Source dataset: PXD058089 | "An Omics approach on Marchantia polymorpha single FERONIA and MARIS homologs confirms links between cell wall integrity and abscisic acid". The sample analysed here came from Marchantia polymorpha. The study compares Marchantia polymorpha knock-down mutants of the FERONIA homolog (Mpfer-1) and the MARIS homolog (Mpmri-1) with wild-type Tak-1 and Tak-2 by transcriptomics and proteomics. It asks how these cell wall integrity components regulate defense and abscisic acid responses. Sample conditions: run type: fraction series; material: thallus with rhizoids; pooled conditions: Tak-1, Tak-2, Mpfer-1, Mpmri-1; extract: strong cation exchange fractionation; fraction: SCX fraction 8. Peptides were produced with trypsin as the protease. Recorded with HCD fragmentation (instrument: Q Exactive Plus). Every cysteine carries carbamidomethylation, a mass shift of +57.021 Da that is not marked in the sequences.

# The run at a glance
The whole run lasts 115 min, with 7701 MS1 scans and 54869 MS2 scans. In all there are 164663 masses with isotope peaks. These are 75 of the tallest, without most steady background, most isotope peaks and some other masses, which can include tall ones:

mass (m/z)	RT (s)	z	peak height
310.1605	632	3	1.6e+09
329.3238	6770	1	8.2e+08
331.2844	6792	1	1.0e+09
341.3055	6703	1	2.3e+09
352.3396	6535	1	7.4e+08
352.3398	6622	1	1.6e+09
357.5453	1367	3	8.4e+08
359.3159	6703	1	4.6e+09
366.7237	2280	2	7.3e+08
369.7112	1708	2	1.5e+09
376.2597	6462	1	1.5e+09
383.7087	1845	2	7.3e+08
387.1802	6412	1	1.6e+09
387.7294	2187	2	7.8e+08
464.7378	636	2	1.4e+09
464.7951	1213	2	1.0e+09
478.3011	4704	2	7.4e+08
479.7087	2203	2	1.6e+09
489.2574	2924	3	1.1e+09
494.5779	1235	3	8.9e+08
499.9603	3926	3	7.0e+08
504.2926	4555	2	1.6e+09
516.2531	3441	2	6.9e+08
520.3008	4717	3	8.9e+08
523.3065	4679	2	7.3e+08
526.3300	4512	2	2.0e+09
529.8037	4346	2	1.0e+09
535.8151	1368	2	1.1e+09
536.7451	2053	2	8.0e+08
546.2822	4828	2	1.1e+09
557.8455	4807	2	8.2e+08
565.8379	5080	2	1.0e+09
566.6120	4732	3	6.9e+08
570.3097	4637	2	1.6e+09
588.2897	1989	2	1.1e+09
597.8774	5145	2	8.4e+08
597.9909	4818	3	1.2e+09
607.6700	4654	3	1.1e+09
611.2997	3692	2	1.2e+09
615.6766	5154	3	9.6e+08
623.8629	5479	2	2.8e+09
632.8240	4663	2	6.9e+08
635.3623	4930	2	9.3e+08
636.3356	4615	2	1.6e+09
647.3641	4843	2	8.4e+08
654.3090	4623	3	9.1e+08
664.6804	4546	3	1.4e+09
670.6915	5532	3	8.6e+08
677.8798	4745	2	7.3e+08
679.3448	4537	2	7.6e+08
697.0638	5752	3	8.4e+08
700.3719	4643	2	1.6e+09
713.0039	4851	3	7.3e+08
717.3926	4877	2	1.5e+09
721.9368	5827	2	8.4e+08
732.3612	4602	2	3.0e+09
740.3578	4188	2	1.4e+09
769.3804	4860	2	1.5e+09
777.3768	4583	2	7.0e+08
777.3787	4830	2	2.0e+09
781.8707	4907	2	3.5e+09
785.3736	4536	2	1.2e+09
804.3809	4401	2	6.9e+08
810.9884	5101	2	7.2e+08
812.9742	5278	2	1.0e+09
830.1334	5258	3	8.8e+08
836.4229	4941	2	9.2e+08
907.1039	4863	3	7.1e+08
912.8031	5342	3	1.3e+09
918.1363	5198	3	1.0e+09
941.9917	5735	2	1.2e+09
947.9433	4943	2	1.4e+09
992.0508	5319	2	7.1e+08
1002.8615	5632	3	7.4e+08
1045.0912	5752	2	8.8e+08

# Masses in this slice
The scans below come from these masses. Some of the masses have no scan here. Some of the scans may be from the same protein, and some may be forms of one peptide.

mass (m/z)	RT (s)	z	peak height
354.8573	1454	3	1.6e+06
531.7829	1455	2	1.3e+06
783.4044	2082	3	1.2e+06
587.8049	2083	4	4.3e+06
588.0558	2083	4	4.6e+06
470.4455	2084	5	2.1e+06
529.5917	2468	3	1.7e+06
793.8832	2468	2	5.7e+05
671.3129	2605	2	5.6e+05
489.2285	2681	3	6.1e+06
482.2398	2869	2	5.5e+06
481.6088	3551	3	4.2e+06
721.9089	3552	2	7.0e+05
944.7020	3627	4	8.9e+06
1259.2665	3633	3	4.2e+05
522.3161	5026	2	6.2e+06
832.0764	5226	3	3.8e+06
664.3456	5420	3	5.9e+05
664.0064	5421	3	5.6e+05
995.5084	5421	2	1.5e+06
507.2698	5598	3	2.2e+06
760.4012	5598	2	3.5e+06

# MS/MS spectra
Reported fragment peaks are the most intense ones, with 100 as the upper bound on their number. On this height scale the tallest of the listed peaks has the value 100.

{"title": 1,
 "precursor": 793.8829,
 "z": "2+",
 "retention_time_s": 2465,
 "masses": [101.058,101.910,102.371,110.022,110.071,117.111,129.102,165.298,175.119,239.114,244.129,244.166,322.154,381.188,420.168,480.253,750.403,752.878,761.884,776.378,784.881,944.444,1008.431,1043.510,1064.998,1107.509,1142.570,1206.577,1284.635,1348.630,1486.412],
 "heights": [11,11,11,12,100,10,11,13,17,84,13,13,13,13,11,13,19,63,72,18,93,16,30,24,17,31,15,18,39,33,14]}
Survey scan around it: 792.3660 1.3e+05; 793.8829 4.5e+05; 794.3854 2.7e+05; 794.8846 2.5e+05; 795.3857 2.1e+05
Leading candidate: HTAAVVNELSNEM(+15.99)R 90%
Protein: Metalloenzyme domain-containing protein (AXG93_1629s1050, A0A176WDI9)
Fragment assignments: 110.071 = H immonium, 175.119 = y1, 239.114 = b2, 244.129 = internal TAA, 322.154 = y2, 381.188 = b4, 480.253 = b5, 761.884 = p-CH4SO 2+, 784.881 = p-H2O 2+, 944.444 = y8-CH4SO, 1008.431 = y8, 1043.510 = y9-CH4SO, 1107.509 = y9, 1206.577 = y10

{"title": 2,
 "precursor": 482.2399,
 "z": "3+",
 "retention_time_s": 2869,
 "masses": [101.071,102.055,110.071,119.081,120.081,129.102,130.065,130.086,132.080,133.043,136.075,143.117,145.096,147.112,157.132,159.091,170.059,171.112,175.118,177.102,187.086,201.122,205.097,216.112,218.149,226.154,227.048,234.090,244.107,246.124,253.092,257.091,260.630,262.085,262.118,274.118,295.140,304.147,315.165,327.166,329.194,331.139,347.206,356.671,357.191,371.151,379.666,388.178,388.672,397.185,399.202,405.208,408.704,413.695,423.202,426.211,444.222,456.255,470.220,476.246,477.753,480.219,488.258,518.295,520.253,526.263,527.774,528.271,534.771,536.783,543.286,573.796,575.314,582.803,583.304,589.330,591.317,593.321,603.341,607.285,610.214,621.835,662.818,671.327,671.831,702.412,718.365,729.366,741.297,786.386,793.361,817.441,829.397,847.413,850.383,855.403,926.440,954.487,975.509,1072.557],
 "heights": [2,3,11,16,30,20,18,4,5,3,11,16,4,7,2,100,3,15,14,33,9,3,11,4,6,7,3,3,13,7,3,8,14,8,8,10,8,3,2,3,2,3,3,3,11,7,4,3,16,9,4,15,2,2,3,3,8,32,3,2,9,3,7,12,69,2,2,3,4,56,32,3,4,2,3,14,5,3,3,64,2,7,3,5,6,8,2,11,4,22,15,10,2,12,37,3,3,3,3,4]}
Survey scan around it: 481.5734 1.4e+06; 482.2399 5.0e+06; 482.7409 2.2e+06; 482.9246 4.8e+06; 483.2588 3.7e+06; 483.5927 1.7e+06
Leading candidate: TCLNHDLAITER picked at isotope +2 90%
Protein: Carotenoid cleavage dioxygenase (Mp_6g15090, A0AAF6BS75)
Fragment assignments: 102.055 = E immonium, 110.071 = H immonium, 133.043 = C(cam) immonium, 175.118 = y1, 234.090 = a2, 262.085 = b2, 371.151 = b6 2+, 388.178 = y3-NH3, 405.208 = y3, 477.753 = y8 2+, 518.295 = y4, 526.263 = y9-NH3 2+, 534.771 = y9 2+, 582.803 = y10-NH3 2+, 583.304 = y10-NH3 2+ M+1, 589.330 = y5, 591.317 = y10 2+, 662.818 = y11-NH3 2+, 671.327 = y11 2+, 671.831 = y11 2+ M+1, 702.412 = y6, 741.297 = b6, 817.441 = y7

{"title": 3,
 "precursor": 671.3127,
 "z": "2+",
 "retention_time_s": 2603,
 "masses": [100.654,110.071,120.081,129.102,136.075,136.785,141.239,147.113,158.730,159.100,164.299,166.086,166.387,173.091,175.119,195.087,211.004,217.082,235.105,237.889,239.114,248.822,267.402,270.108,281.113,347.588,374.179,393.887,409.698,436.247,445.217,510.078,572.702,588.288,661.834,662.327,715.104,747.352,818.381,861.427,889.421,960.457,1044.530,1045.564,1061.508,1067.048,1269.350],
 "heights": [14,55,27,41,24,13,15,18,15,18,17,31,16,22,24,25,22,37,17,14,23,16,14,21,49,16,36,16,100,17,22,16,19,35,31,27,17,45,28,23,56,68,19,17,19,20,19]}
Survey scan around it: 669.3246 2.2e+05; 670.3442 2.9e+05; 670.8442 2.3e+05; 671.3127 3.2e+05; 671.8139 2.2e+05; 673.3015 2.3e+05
Leading candidate: RAQYNNAAATDF 99%
Protein: Uncharacterized protein (AXG93_200s1010, A0A176WDB4)
Fragment assignments: 120.081 = F immonium, 136.075 = Y immonium, 166.086 = y1, 173.091 = internal AT, 217.082 = internal TD, 281.113 = y2, 374.179 = b6 2+, 409.698 = b7 2+, 445.217 = b8 2+, 747.352 = b6, 818.381 = b7, 861.427 = a8, 889.421 = b8, 960.457 = b9, 1061.508 = b10

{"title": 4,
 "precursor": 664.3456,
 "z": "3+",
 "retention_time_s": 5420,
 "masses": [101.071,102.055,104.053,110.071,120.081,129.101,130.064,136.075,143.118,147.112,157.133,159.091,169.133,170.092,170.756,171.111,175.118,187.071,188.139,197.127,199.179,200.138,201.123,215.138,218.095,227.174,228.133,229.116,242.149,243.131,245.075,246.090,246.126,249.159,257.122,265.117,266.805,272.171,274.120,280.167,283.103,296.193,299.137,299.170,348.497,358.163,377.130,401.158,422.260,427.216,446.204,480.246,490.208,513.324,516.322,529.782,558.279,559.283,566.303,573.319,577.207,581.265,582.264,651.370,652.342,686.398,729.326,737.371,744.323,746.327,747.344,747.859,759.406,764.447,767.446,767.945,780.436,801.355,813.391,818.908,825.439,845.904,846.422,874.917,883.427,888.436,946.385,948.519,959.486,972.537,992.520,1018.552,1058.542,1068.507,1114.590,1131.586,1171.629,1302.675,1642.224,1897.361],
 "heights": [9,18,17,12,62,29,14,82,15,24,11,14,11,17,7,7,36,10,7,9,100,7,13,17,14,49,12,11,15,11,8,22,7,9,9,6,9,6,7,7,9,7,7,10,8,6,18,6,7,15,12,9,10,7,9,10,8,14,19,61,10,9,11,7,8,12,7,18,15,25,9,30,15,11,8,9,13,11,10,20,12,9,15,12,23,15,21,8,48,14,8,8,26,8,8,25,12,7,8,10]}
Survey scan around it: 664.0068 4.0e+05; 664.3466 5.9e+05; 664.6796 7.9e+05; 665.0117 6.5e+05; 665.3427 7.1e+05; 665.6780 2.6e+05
Leading candidate: NMMIGQAIPSNFIPSIEK picked at isotope +1 90%
Protein: Elongation factor G, mitochondrial (Mp_1g01140, A0AAF6AK77)
Fragment assignments: 101.071 = Q immonium, 102.055 = E immonium, 104.053 = M immonium, 120.081 = F immonium, 129.101 = y1-H2O, 147.112 = y1, 218.095 = a2, 246.090 = b2, 257.122 = internal GQA, 299.170 = internal IGQ, 377.130 = b3, 427.216 = internal PSIE, 490.208 = b4, 559.283 = internal PSNFI, 566.303 = y10 2+, 573.319 = y5, 686.398 = y6, 746.327 = b7, 1131.586 = y10

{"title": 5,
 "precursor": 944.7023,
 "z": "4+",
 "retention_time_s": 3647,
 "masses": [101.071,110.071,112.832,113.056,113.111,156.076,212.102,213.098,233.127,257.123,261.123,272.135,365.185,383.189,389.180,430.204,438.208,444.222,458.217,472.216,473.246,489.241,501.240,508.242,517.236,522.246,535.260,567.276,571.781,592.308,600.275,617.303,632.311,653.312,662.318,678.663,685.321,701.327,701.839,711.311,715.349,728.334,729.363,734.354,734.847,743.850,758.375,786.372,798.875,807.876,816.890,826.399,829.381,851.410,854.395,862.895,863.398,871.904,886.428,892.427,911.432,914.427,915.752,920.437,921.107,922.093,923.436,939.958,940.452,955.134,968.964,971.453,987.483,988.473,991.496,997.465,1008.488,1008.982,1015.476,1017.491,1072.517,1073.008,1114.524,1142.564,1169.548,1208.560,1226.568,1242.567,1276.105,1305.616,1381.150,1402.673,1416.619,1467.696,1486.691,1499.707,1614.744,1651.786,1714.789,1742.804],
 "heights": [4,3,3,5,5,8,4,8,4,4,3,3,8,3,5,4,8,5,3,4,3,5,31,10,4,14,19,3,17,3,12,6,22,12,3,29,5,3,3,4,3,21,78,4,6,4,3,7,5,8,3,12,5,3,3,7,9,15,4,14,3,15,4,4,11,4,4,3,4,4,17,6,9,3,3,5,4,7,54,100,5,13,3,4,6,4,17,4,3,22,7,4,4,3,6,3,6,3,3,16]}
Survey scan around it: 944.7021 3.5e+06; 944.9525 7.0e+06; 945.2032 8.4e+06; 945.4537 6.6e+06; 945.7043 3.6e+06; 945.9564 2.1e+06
Leading candidate: DRGTAPSTQTPGGPYQQPPSTPSPGGHQVYPPPPQGH 99%
Protein: GRAM domain-containing protein (AXG93_392s1190, A0A176WSL9)
Fragment assignments: 101.071 = Q immonium, 110.071 = H immonium, 156.076 = y1, 212.102 = internal PGG, 213.098 = y2, 233.127 = internal PY-CO, 257.123 = internal QQ, 261.123 = internal PY, 272.135 = b2, 365.185 = y7 2+, 383.189 = internal PPST, 389.180 = internal PYQ, 430.204 = b4, 438.208 = y4, 472.216 = internal PGGPY, 473.246 = a5, 501.240 = b5, 508.242 = b10 2+, 517.236 = internal PYQQ, 535.260 = y5, 567.276 = internal PPSTPS, 600.275 = internal PGGPYQ, 632.311 = y6, 653.312 = b14-H2O 2+, 662.318 = b14 2+, 678.663 = y20 3+, 685.321 = b7, 729.363 = y7, 734.354 = y14 2+, 734.847 = b15-H2O 2+, 743.850 = b15 2+, 758.375 = a8, 786.372 = b8, 798.875 = b16-H2O 2+, 807.876 = b16 2+, 826.399 = y16 2+, 862.895 = b17-H2O 2+, 863.398 = b17-NH3 2+, 871.904 = b17 2+, 886.428 = a9, 892.427 = y8, 911.432 = b18-H2O 2+, 914.427 = b9, 920.437 = b18 2+, 921.107 = y27 3+, 968.964 = b19 2+, 987.483 = a10, 991.496 = y9, 997.465 = y29 3+, 1008.488 = y20-H2O 2+, 1008.982 = y20-NH3 2+, 1015.476 = b10, 1017.491 = y20 2+, 1072.517 = y21-H2O 2+, 1073.008 = y21-NH3 2+, 1169.548 = b12, 1208.560 = b13-H2O, 1226.568 = b13, 1305.616 = b14-H2O, 1381.150 = y27 2+, 1467.696 = y14, 1486.691 = b15, 1614.744 = b16, 1651.786 = y16, 1742.804 = b17

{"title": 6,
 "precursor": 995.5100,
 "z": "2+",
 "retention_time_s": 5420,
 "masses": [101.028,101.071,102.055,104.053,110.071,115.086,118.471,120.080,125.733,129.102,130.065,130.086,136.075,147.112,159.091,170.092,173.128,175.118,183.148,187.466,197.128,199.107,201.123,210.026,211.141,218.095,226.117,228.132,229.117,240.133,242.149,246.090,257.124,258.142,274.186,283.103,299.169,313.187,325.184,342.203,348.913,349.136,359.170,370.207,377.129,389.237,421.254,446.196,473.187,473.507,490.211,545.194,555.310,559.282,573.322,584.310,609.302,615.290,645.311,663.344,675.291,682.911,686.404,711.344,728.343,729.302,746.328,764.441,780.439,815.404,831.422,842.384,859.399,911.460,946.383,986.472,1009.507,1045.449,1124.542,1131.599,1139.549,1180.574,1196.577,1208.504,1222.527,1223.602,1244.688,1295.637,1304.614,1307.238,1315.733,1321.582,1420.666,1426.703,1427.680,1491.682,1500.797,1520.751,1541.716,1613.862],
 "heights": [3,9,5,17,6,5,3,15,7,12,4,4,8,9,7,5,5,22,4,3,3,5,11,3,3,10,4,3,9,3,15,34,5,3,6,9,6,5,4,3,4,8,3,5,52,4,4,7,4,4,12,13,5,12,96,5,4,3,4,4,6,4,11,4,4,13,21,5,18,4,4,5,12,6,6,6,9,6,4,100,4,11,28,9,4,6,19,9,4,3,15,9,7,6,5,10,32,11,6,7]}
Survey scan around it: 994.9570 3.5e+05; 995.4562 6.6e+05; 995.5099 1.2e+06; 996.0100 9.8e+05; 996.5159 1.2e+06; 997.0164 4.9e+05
Leading candidate: NMMIGQAIPSNFIPSIEK 99%
Protein: Elongation factor G, mitochondrial (Mp_1g01140, A0AAF6AK77)
Fragment assignments: 101.071 = Q immonium, 102.055 = E immonium, 104.053 = M immonium, 120.080 = F immonium, 129.102 = y1-H2O, 130.086 = y1-NH3, 147.112 = y1, 173.128 = internal SI-CO, 183.148 = internal IP-CO, 201.123 = internal SI, 211.141 = internal IP, 218.095 = a2, 246.090 = b2, 257.124 = internal GQA, 258.142 = y2-H2O, 299.169 = internal IGQ, 313.187 = internal QAI, 349.136 = a3, 370.207 = internal IGQA, 377.129 = b3, 389.237 = y3, 473.187 = b4-NH3, 490.211 = b4, 555.310 = y5-H2O, 559.282 = internal PSNFI, 573.322 = y5, 675.291 = b6, 686.404 = y6, 729.302 = b7-NH3, 746.328 = b7, 842.384 = b8-NH3, 1131.599 = y10, 1244.688 = y11, 1304.614 = b12, 1500.797 = y14
Likely interfering peptide: EGNFDMVGNNM(+15.99)PVFFVR, 2+, precursor 994.95. Ions: 175.118 = y1, 274.186 = y2, 421.254 = y3, 764.441 = y6, 1196.577 = y10, 1541.716 = y13

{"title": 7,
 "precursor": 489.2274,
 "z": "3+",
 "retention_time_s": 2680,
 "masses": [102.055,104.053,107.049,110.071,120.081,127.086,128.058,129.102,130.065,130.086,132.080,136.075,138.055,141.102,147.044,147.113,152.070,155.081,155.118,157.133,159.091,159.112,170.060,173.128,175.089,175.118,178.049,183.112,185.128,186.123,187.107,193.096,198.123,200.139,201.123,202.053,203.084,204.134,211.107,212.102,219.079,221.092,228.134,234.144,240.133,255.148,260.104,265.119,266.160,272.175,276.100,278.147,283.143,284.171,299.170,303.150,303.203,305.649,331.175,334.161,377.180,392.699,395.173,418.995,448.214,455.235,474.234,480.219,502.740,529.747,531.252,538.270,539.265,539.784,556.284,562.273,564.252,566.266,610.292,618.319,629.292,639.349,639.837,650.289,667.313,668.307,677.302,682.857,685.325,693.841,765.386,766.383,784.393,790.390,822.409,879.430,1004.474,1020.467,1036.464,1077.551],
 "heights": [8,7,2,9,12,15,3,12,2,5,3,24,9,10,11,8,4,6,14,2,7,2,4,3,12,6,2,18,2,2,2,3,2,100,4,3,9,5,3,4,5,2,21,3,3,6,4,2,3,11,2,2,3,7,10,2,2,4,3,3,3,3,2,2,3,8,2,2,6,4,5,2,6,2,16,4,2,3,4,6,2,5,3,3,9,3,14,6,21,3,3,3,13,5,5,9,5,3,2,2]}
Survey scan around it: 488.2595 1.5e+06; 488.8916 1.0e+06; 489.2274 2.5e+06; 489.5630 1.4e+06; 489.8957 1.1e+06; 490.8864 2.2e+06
Leading candidate: no confident match

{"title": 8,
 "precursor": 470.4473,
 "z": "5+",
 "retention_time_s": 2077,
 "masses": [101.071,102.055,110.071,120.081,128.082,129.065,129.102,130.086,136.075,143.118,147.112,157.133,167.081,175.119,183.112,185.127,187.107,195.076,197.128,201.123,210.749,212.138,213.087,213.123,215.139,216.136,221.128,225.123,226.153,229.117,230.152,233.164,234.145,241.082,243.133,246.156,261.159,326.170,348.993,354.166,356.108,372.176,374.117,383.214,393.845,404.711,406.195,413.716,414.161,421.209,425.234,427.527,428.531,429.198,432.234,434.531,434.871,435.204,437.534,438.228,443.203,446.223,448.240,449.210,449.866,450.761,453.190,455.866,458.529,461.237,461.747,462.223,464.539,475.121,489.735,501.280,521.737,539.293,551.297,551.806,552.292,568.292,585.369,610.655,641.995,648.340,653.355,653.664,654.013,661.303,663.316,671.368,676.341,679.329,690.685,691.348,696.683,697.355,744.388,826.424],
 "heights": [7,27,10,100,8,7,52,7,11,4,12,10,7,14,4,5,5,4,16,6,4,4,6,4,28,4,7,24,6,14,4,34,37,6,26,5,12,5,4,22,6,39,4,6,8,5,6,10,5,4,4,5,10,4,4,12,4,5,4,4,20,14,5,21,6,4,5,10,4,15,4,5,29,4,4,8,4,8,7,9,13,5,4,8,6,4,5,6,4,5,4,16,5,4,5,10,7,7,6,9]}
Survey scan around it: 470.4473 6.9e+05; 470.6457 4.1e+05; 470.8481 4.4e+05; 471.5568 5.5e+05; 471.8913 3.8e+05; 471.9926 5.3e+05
Leading candidate: FLEEDVKEQQTTTKPKPDSK 95%
Protein: Carotenoid cleavage dioxygenase (Mp_6g15090, A0AAF6BS75)
Fragment assignments: 101.071 = Q immonium, 102.055 = E immonium, 120.081 = F immonium, 129.102 = y1-H2O, 130.086 = y1-NH3, 147.112 = y1, 216.136 = y2-H2O, 233.164 = a2, 234.145 = y2, 261.159 = b2, 354.166 = internal LEE-H2O, 356.108 = internal EED-H2O, 372.176 = internal LEE, 374.117 = internal EED, 429.198 = y4-NH3, 446.223 = y4, 450.761 = y8 2+, 501.280 = y9 2+, 539.293 = y14 3+, 551.806 = y10 2+, 610.655 = y16 3+, 653.355 = y6-H2O, 653.664 = y17 3+, 671.368 = y6, 696.683 = y18 3+, 744.388 = y13 2+

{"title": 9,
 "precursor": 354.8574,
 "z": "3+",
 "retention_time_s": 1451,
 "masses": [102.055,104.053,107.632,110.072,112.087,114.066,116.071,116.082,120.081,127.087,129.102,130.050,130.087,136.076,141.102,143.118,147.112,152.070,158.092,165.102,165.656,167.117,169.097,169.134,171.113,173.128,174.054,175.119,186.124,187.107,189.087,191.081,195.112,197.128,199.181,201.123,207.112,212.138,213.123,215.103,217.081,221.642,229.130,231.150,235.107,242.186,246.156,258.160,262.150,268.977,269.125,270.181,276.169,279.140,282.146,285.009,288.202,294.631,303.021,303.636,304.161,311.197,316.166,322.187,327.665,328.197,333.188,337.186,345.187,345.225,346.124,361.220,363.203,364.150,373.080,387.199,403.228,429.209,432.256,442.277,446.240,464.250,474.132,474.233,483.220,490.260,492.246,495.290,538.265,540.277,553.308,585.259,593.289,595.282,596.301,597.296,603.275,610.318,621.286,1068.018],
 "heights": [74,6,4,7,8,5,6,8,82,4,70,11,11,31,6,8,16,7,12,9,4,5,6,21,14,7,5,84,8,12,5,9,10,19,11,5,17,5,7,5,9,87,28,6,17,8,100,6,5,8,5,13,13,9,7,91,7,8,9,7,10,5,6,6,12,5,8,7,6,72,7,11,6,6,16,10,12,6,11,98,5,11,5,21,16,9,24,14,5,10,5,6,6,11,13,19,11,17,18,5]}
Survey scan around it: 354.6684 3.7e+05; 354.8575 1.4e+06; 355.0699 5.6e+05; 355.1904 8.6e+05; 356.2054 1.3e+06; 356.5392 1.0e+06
Leading candidate: KFSEEPVAR 99%
Protein: Carotenoid cleavage dioxygenase (Mp_6g15090, A0AAF6BS75)
Fragment assignments: 102.055 = E immonium, 112.087 = R-NH3 immonium, 120.081 = F immonium, 143.118 = internal VA-CO, 158.092 = y1-NH3, 169.134 = internal PV-CO, 171.113 = internal VA, 175.119 = y1, 189.087 = internal SE-CO, 197.128 = internal PV, 207.112 = internal FS-CO, 217.081 = internal SE, 221.642 = y4 2+, 229.130 = y2-NH3, 235.107 = internal FS, 246.156 = y2, 258.160 = b2-H2O, 276.169 = b2, 328.197 = y3-NH3, 345.225 = y3, 346.124 = internal SEE, 363.203 = b3, 364.150 = internal FSE, 442.277 = y4, 464.250 = a4, 474.233 = b4-H2O, 492.246 = b4, 553.308 = y5-H2O, 593.289 = a5, 603.275 = b5-H2O, 621.286 = b5

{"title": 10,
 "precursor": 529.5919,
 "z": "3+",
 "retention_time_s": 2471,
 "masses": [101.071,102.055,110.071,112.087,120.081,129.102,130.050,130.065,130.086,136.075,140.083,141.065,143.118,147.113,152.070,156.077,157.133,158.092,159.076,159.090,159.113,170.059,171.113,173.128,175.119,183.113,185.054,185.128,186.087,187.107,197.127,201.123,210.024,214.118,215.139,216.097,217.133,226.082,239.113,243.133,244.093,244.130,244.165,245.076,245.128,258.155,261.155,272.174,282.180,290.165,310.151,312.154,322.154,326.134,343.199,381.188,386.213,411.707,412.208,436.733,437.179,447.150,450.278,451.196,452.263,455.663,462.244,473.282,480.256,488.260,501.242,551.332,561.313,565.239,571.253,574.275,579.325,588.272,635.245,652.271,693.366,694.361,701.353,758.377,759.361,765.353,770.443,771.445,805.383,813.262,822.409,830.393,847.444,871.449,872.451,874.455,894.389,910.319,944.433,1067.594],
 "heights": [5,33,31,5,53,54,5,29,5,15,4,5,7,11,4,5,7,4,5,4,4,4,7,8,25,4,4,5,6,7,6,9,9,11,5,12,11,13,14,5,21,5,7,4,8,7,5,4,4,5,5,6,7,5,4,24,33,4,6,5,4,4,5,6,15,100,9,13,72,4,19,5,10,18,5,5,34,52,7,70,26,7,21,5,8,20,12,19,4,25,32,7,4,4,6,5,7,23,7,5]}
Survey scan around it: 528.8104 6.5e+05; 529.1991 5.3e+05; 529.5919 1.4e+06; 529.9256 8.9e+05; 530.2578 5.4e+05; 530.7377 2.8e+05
Same neutral mass as scan 1, at another charge and at about the same time. Shared peaks include scan 1's b2, b4, b5, y1 and y2.
Leading candidate: HTAAVVNELSNEM(+15.99)R 99%
Protein: Metalloenzyme domain-containing protein (AXG93_1629s1050, A0A176WDI9)
Fragment assignments: 102.055 = E immonium, 110.071 = H immonium, 112.087 = R-NH3 immonium, 158.092 = y1-NH3, 175.119 = y1, 239.113 = b2, 244.130 = internal TAA, 258.155 = y2-CH4SO, 290.165 = b6 2+, 310.151 = b3, 322.154 = y2, 343.199 = internal TAAV, 381.188 = b4, 411.707 = b8 2+, 451.196 = y3, 452.263 = a5, 462.244 = b5-H2O, 480.256 = b5, 501.242 = y4-CH4SO, 551.332 = a6, 561.313 = b6-H2O, 565.239 = y4, 579.325 = b6, 588.272 = y5-CH4SO, 635.245 = y5-NH3, 652.271 = y5, 693.366 = b7, 701.353 = y6-CH4SO, 765.353 = y6, 805.383 = b8-NH3, 822.409 = b8, 830.393 = y7-CH4SO, 894.389 = y7

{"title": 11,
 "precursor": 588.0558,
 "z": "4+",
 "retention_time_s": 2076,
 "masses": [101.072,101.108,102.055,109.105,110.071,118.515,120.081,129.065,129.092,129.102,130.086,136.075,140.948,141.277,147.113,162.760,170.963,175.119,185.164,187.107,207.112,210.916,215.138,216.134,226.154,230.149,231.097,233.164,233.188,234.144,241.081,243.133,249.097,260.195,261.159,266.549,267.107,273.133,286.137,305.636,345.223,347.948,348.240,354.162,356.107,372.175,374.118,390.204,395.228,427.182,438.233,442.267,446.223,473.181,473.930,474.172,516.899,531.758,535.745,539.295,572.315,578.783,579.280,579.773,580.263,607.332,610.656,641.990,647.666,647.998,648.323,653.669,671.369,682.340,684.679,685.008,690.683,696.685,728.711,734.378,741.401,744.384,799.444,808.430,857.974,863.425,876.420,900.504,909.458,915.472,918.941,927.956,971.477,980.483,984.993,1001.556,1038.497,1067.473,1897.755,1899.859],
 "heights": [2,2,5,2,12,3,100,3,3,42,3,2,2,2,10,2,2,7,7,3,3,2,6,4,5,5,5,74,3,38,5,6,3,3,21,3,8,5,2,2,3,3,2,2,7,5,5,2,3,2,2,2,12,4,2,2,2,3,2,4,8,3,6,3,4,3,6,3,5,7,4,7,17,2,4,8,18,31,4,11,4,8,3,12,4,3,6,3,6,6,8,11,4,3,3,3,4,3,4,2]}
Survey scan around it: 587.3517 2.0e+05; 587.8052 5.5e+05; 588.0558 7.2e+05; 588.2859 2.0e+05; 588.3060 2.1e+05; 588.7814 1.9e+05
Leading candidate: FLEEDVKEQQTTTKPKPDSK picked at isotope +1 99%
Protein: Carotenoid cleavage dioxygenase (Mp_6g15090, A0AAF6BS75)
Fragment assignments: 101.072 = Q immonium, 101.108 = K immonium, 102.055 = E immonium, 120.081 = F immonium, 129.102 = y1-H2O, 130.086 = y1-NH3, 147.113 = y1, 215.138 = internal LE-CO, 216.134 = y2-H2O, 226.154 = internal KP, 230.149 = internal TK, 233.164 = a2, 234.144 = y2, 243.133 = internal LE, 261.159 = b2, 354.162 = internal LEE-H2O, 356.107 = internal EED-H2O, 372.175 = internal LEE, 374.118 = internal EED, 390.204 = b3, 438.233 = internal PKPD, 446.223 = y4, 539.295 = y14 3+, 572.315 = y15 3+, 607.332 = y11-NH3 2+, 610.656 = y16 3+, 653.669 = y17 3+, 671.369 = y6, 696.685 = y18 3+, 734.378 = y19 3+, 744.384 = y13 2+, 808.430 = y14 2+, 857.974 = y15 2+, 900.504 = y8, 915.472 = y16 2+, 971.477 = y17-NH3 2+, 1001.556 = y9

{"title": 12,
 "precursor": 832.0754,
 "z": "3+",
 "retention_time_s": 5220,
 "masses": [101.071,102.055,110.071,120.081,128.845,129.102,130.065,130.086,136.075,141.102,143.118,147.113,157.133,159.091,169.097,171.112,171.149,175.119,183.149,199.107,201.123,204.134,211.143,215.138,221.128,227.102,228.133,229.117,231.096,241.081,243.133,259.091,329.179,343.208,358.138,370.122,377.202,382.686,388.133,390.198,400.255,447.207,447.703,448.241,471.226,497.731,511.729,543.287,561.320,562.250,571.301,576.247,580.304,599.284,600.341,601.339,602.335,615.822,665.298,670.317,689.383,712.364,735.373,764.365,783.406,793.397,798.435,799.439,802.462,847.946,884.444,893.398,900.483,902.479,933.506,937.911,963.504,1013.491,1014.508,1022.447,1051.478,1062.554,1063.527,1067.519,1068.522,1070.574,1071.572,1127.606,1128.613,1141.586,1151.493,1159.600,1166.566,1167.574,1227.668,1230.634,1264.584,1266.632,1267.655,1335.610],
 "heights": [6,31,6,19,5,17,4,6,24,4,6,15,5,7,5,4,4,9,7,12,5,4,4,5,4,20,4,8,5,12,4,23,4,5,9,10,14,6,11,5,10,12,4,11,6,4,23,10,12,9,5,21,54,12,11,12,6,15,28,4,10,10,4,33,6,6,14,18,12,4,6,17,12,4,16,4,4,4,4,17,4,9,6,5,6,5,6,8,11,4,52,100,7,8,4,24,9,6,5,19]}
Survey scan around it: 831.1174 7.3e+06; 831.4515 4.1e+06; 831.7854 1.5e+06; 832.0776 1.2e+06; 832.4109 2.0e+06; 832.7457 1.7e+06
Leading candidate: GAHGENVVEEEIAPEMLQIATEK 99%
Protein: Elongation factor G, mitochondrial (Mp_1g01140, A0AAF6AK77)
Fragment assignments: 101.071 = a2, 102.055 = E immonium, 110.071 = H immonium, 129.102 = y1-H2O, 130.086 = y1-NH3, 141.102 = internal AP-CO, 147.113 = y1, 169.097 = internal AP, 199.107 = internal PE-CO, 201.123 = internal VE-CO, 215.138 = internal EI-CO, 227.102 = internal PE, 229.117 = internal VE, 231.096 = internal TE, 241.081 = internal EE-H2O, 243.133 = internal EI, 259.091 = internal EE, 370.122 = internal EEE-H2O, 377.202 = y3, 382.686 = b8 2+, 388.133 = internal EEE, 447.207 = b9 2+, 448.241 = y4, 471.226 = internal PEML, 511.729 = b10 2+, 561.320 = y5, 571.301 = y10-H2O 2+, 576.247 = b11 2+, 580.304 = y10 2+, 599.284 = internal PEMLQ, 615.822 = y11 2+, 665.298 = b7, 689.383 = y6, 712.364 = internal PEMLQI, 764.365 = b8, 802.462 = y7, 893.398 = b9, 933.506 = y8, 1013.491 = y18-NH3 2+, 1022.447 = b10, 1062.554 = y9, 1141.586 = y10-H2O, 1151.493 = b11, 1159.600 = y10, 1230.634 = y11, 1264.584 = b12, 1335.610 = b13

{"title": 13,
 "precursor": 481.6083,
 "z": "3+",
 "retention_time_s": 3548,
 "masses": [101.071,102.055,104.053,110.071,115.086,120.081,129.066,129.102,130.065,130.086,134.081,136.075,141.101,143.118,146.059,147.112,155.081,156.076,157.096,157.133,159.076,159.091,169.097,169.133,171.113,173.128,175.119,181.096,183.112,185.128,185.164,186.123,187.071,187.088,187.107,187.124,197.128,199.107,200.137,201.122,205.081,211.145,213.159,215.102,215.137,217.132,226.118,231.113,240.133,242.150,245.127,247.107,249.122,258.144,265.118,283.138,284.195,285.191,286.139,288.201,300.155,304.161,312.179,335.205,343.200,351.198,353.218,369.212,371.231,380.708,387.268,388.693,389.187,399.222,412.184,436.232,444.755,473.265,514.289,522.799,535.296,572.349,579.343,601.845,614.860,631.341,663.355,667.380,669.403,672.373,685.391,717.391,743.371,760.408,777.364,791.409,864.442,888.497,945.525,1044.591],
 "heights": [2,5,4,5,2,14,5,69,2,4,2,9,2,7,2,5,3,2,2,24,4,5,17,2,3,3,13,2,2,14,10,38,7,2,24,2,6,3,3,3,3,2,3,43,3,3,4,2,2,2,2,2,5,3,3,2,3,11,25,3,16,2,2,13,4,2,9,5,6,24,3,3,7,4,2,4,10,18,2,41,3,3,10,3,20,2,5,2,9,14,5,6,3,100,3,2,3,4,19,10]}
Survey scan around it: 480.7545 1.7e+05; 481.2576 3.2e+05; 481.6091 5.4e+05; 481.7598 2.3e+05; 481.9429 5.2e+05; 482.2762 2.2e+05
Leading candidate: VDAIVGKPQVNFR 99%
Protein: Elongation factor G, mitochondrial (Mp_1g01140, A0AAF6AK77)
Fragment assignments: 101.071 = Q immonium, 120.081 = F immonium, 129.102 = internal VG-CO, 157.096 = internal VG, 157.133 = internal AI-CO, 159.076 = internal DA-CO, 175.119 = y1, 185.128 = internal AI, 185.164 = internal IV-CO, 186.123 = internal GK, 187.071 = internal DA, 187.107 = a2, 213.159 = internal IV, 215.102 = b2, 226.118 = internal PQ, 258.144 = a3, 284.195 = internal AIV, 285.191 = internal VGK, 286.139 = b3, 300.155 = internal DAI, 371.231 = a4, 380.708 = y6 2+, 399.222 = b4, 436.232 = y3, 444.755 = y7 2+, 473.265 = y8 2+, 514.289 = y9-NH3 2+, 522.799 = y9 2+, 535.296 = y4, 579.343 = y10 2+, 614.860 = y11 2+, 663.355 = y5, 672.373 = y12 2+, 760.408 = y6, 888.497 = y7, 945.525 = y8, 1044.591 = y9

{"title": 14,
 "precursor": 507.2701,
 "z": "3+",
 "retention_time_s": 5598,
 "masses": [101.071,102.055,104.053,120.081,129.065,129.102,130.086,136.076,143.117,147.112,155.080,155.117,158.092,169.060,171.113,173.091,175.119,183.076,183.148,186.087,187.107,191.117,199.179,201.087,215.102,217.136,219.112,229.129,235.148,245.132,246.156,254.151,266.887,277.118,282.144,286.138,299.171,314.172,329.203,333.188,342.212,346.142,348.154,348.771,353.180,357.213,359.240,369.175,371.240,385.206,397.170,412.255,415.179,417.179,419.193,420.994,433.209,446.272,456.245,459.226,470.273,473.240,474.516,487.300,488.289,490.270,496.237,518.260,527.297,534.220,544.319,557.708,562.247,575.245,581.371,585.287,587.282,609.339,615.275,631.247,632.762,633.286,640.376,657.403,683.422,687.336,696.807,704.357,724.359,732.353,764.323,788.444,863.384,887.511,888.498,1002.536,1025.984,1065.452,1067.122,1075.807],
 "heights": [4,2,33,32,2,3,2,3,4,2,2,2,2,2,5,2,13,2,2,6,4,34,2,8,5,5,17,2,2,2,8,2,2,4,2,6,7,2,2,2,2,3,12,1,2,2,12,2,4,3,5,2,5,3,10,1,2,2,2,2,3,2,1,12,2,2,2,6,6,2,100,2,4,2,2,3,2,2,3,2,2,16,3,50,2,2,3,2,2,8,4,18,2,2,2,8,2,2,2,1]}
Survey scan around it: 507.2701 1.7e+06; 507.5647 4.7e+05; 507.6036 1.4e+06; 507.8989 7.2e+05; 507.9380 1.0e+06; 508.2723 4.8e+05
Leading candidate: AFEAVDVMLGQLAR 99%
Protein: Metalloenzyme domain-containing protein (AXG93_1629s1050, A0A176WDI9)
Fragment assignments: 101.071 = Q immonium, 102.055 = E immonium, 104.053 = M immonium, 120.081 = F immonium, 143.117 = internal AV-CO, 158.092 = y1-NH3, 171.113 = internal AV, 173.091 = internal EA-CO, 175.119 = y1, 183.076 = internal EA-H2O, 186.087 = internal GQ, 187.107 = internal VD-CO, 191.117 = a2, 201.087 = internal EA, 215.102 = internal VD, 217.136 = internal ML-CO, 219.112 = b2, 229.129 = y2-NH3, 245.132 = internal ML, 246.156 = y2, 277.118 = internal FE, 286.138 = internal AVD, 299.171 = internal LGQ, 314.172 = internal VDV, 329.203 = y6 2+, 342.212 = y3-NH3, 346.142 = internal DVM, 348.154 = b3, 359.240 = y3, 385.206 = internal AVDV, 412.255 = internal LGQL, 415.179 = internal EAVD, 419.193 = b4, 459.226 = internal DVML, 470.273 = y4-NH3, 487.300 = y4, 518.260 = b5, 527.297 = y5-NH3, 544.319 = y5, 615.275 = b6-H2O, 633.286 = b6, 640.376 = y6-NH3, 657.403 = y6, 704.357 = a7, 732.353 = b7, 788.444 = y7, 887.511 = y8, 1002.536 = y9

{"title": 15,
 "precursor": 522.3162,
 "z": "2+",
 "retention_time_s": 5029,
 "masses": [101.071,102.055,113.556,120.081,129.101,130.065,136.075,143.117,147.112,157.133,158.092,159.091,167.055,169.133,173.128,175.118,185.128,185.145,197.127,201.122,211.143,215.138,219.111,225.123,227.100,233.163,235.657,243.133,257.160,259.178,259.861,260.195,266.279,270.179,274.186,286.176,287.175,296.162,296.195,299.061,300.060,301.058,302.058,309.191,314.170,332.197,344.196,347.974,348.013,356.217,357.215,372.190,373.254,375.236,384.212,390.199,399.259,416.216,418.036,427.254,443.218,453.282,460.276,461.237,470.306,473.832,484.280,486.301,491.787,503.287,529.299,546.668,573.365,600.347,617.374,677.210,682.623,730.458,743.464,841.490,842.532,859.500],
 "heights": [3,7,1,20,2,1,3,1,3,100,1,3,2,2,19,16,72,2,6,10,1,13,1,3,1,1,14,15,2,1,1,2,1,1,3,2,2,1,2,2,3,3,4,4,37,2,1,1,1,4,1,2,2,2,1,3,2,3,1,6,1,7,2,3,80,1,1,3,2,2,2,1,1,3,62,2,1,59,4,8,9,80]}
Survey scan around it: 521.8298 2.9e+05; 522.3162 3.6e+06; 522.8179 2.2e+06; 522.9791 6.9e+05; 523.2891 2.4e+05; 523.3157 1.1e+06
Leading candidate: ALELFPVVR 99%
Protein: Elongation factor G, mitochondrial (Mp_1g01140, A0AAF6AK77)
Fragment assignments: 102.055 = E immonium, 120.081 = F immonium, 157.133 = a2, 158.092 = y1-NH3, 169.133 = internal PV-CO, 175.118 = y1, 185.128 = b2, 197.127 = internal PV, 215.138 = internal LE-CO, 225.123 = internal LE-H2O, 235.657 = y4 2+, 243.133 = internal LE, 257.160 = y2-NH3, 274.186 = y2, 286.176 = a3, 296.162 = b3-H2O, 296.195 = internal PVV, 309.191 = y5 2+, 314.170 = b3, 344.196 = internal FPV, 356.217 = internal LEL, 357.215 = y6-NH3 2+, 372.190 = internal ELF-H2O, 373.254 = y3, 390.199 = internal ELF, 399.259 = a4, 427.254 = b4, 453.282 = y4-NH3, 470.306 = y4, 503.287 = internal LELF, 600.347 = y5-NH3, 617.374 = y5, 730.458 = y6, 841.490 = y7-H2O, 859.500 = y7

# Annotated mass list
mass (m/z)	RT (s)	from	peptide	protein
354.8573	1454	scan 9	KFSEEPVAR	Carotenoid cleavage dioxygenase (A0AAF6BS75)
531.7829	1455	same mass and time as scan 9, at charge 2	KFSEEPVAR	Carotenoid cleavage dioxygenase (A0AAF6BS75)
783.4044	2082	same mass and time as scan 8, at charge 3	FLEEDVKEQQTTTKPKPDSK	Carotenoid cleavage dioxygenase (A0AAF6BS75)
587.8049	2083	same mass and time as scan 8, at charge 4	FLEEDVKEQQTTTKPKPDSK	Carotenoid cleavage dioxygenase (A0AAF6BS75)
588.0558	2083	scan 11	FLEEDVKEQQTTTKPKPDSK picked at isotope +1	Carotenoid cleavage dioxygenase (A0AAF6BS75)
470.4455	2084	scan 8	FLEEDVKEQQTTTKPKPDSK	Carotenoid cleavage dioxygenase (A0AAF6BS75)
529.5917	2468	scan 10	HTAAVVNELSNEM(+15.99)R	Metalloenzyme domain-containing protein (A0A176WDI9)
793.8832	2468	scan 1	HTAAVVNELSNEM(+15.99)R	Metalloenzyme domain-containing protein (A0A176WDI9)
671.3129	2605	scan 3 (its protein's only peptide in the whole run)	RAQYNNAAATDF	Uncharacterized protein (A0A176WDB4) (rests on one peptide)
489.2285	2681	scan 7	unknown	-
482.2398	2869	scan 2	TCLNHDLAITER picked at isotope +2	Carotenoid cleavage dioxygenase (A0AAF6BS75)
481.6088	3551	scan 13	VDAIVGKPQVNFR	Elongation factor G, mitochondrial (A0AAF6AK77)
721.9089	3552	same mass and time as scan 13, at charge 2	VDAIVGKPQVNFR	Elongation factor G, mitochondrial (A0AAF6AK77)
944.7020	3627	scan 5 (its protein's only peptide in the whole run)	DRGTAPSTQTPGGPYQQPPSTPSPGGHQVYPPPPQGH	GRAM domain-containing protein (A0A176WSL9) (rests on one peptide)
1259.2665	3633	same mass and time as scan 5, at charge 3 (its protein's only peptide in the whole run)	DRGTAPSTQTPGGPYQQPPSTPSPGGHQVYPPPPQGH	GRAM domain-containing protein (A0A176WSL9) (rests on one peptide)
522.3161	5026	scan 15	ALELFPVVR	Elongation factor G, mitochondrial (A0AAF6AK77)
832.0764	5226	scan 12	GAHGENVVEEEIAPEMLQIATEK	Elongation factor G, mitochondrial (A0AAF6AK77)
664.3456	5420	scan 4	NMMIGQAIPSNFIPSIEK picked at isotope +1	Elongation factor G, mitochondrial (A0AAF6AK77)
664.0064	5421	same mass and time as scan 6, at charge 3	NMMIGQAIPSNFIPSIEK	Elongation factor G, mitochondrial (A0AAF6AK77)
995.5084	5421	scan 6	NMMIGQAIPSNFIPSIEK	Elongation factor G, mitochondrial (A0AAF6AK77)
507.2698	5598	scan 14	AFEAVDVMLGQLAR	Metalloenzyme domain-containing protein (A0A176WDI9)
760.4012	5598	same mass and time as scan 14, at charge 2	AFEAVDVMLGQLAR	Metalloenzyme domain-containing protein (A0A176WDI9)

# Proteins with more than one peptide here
- Scans 1, 10 and 14: 2 peptides of Metalloenzyme domain-containing protein (AXG93_1629s1050, A0A176WDI9). These scans cover residues 202-215 and 423-436 of its 568 residues.
- Scans 2, 8, 9 and 11: 3 peptides of Carotenoid cleavage dioxygenase (Mp_6g15090, A0AAF6BS75). These scans cover residues 76-95, 367-378 and 626-634 of its 653 residues.
- Scans 4, 6, 12, 13 and 15: 4 peptides of Elongation factor G, mitochondrial (Mp_1g01140, A0AAF6AK77). These scans cover residues 9-17, 229-251, 509-521 and 568-585 of its 739 residues.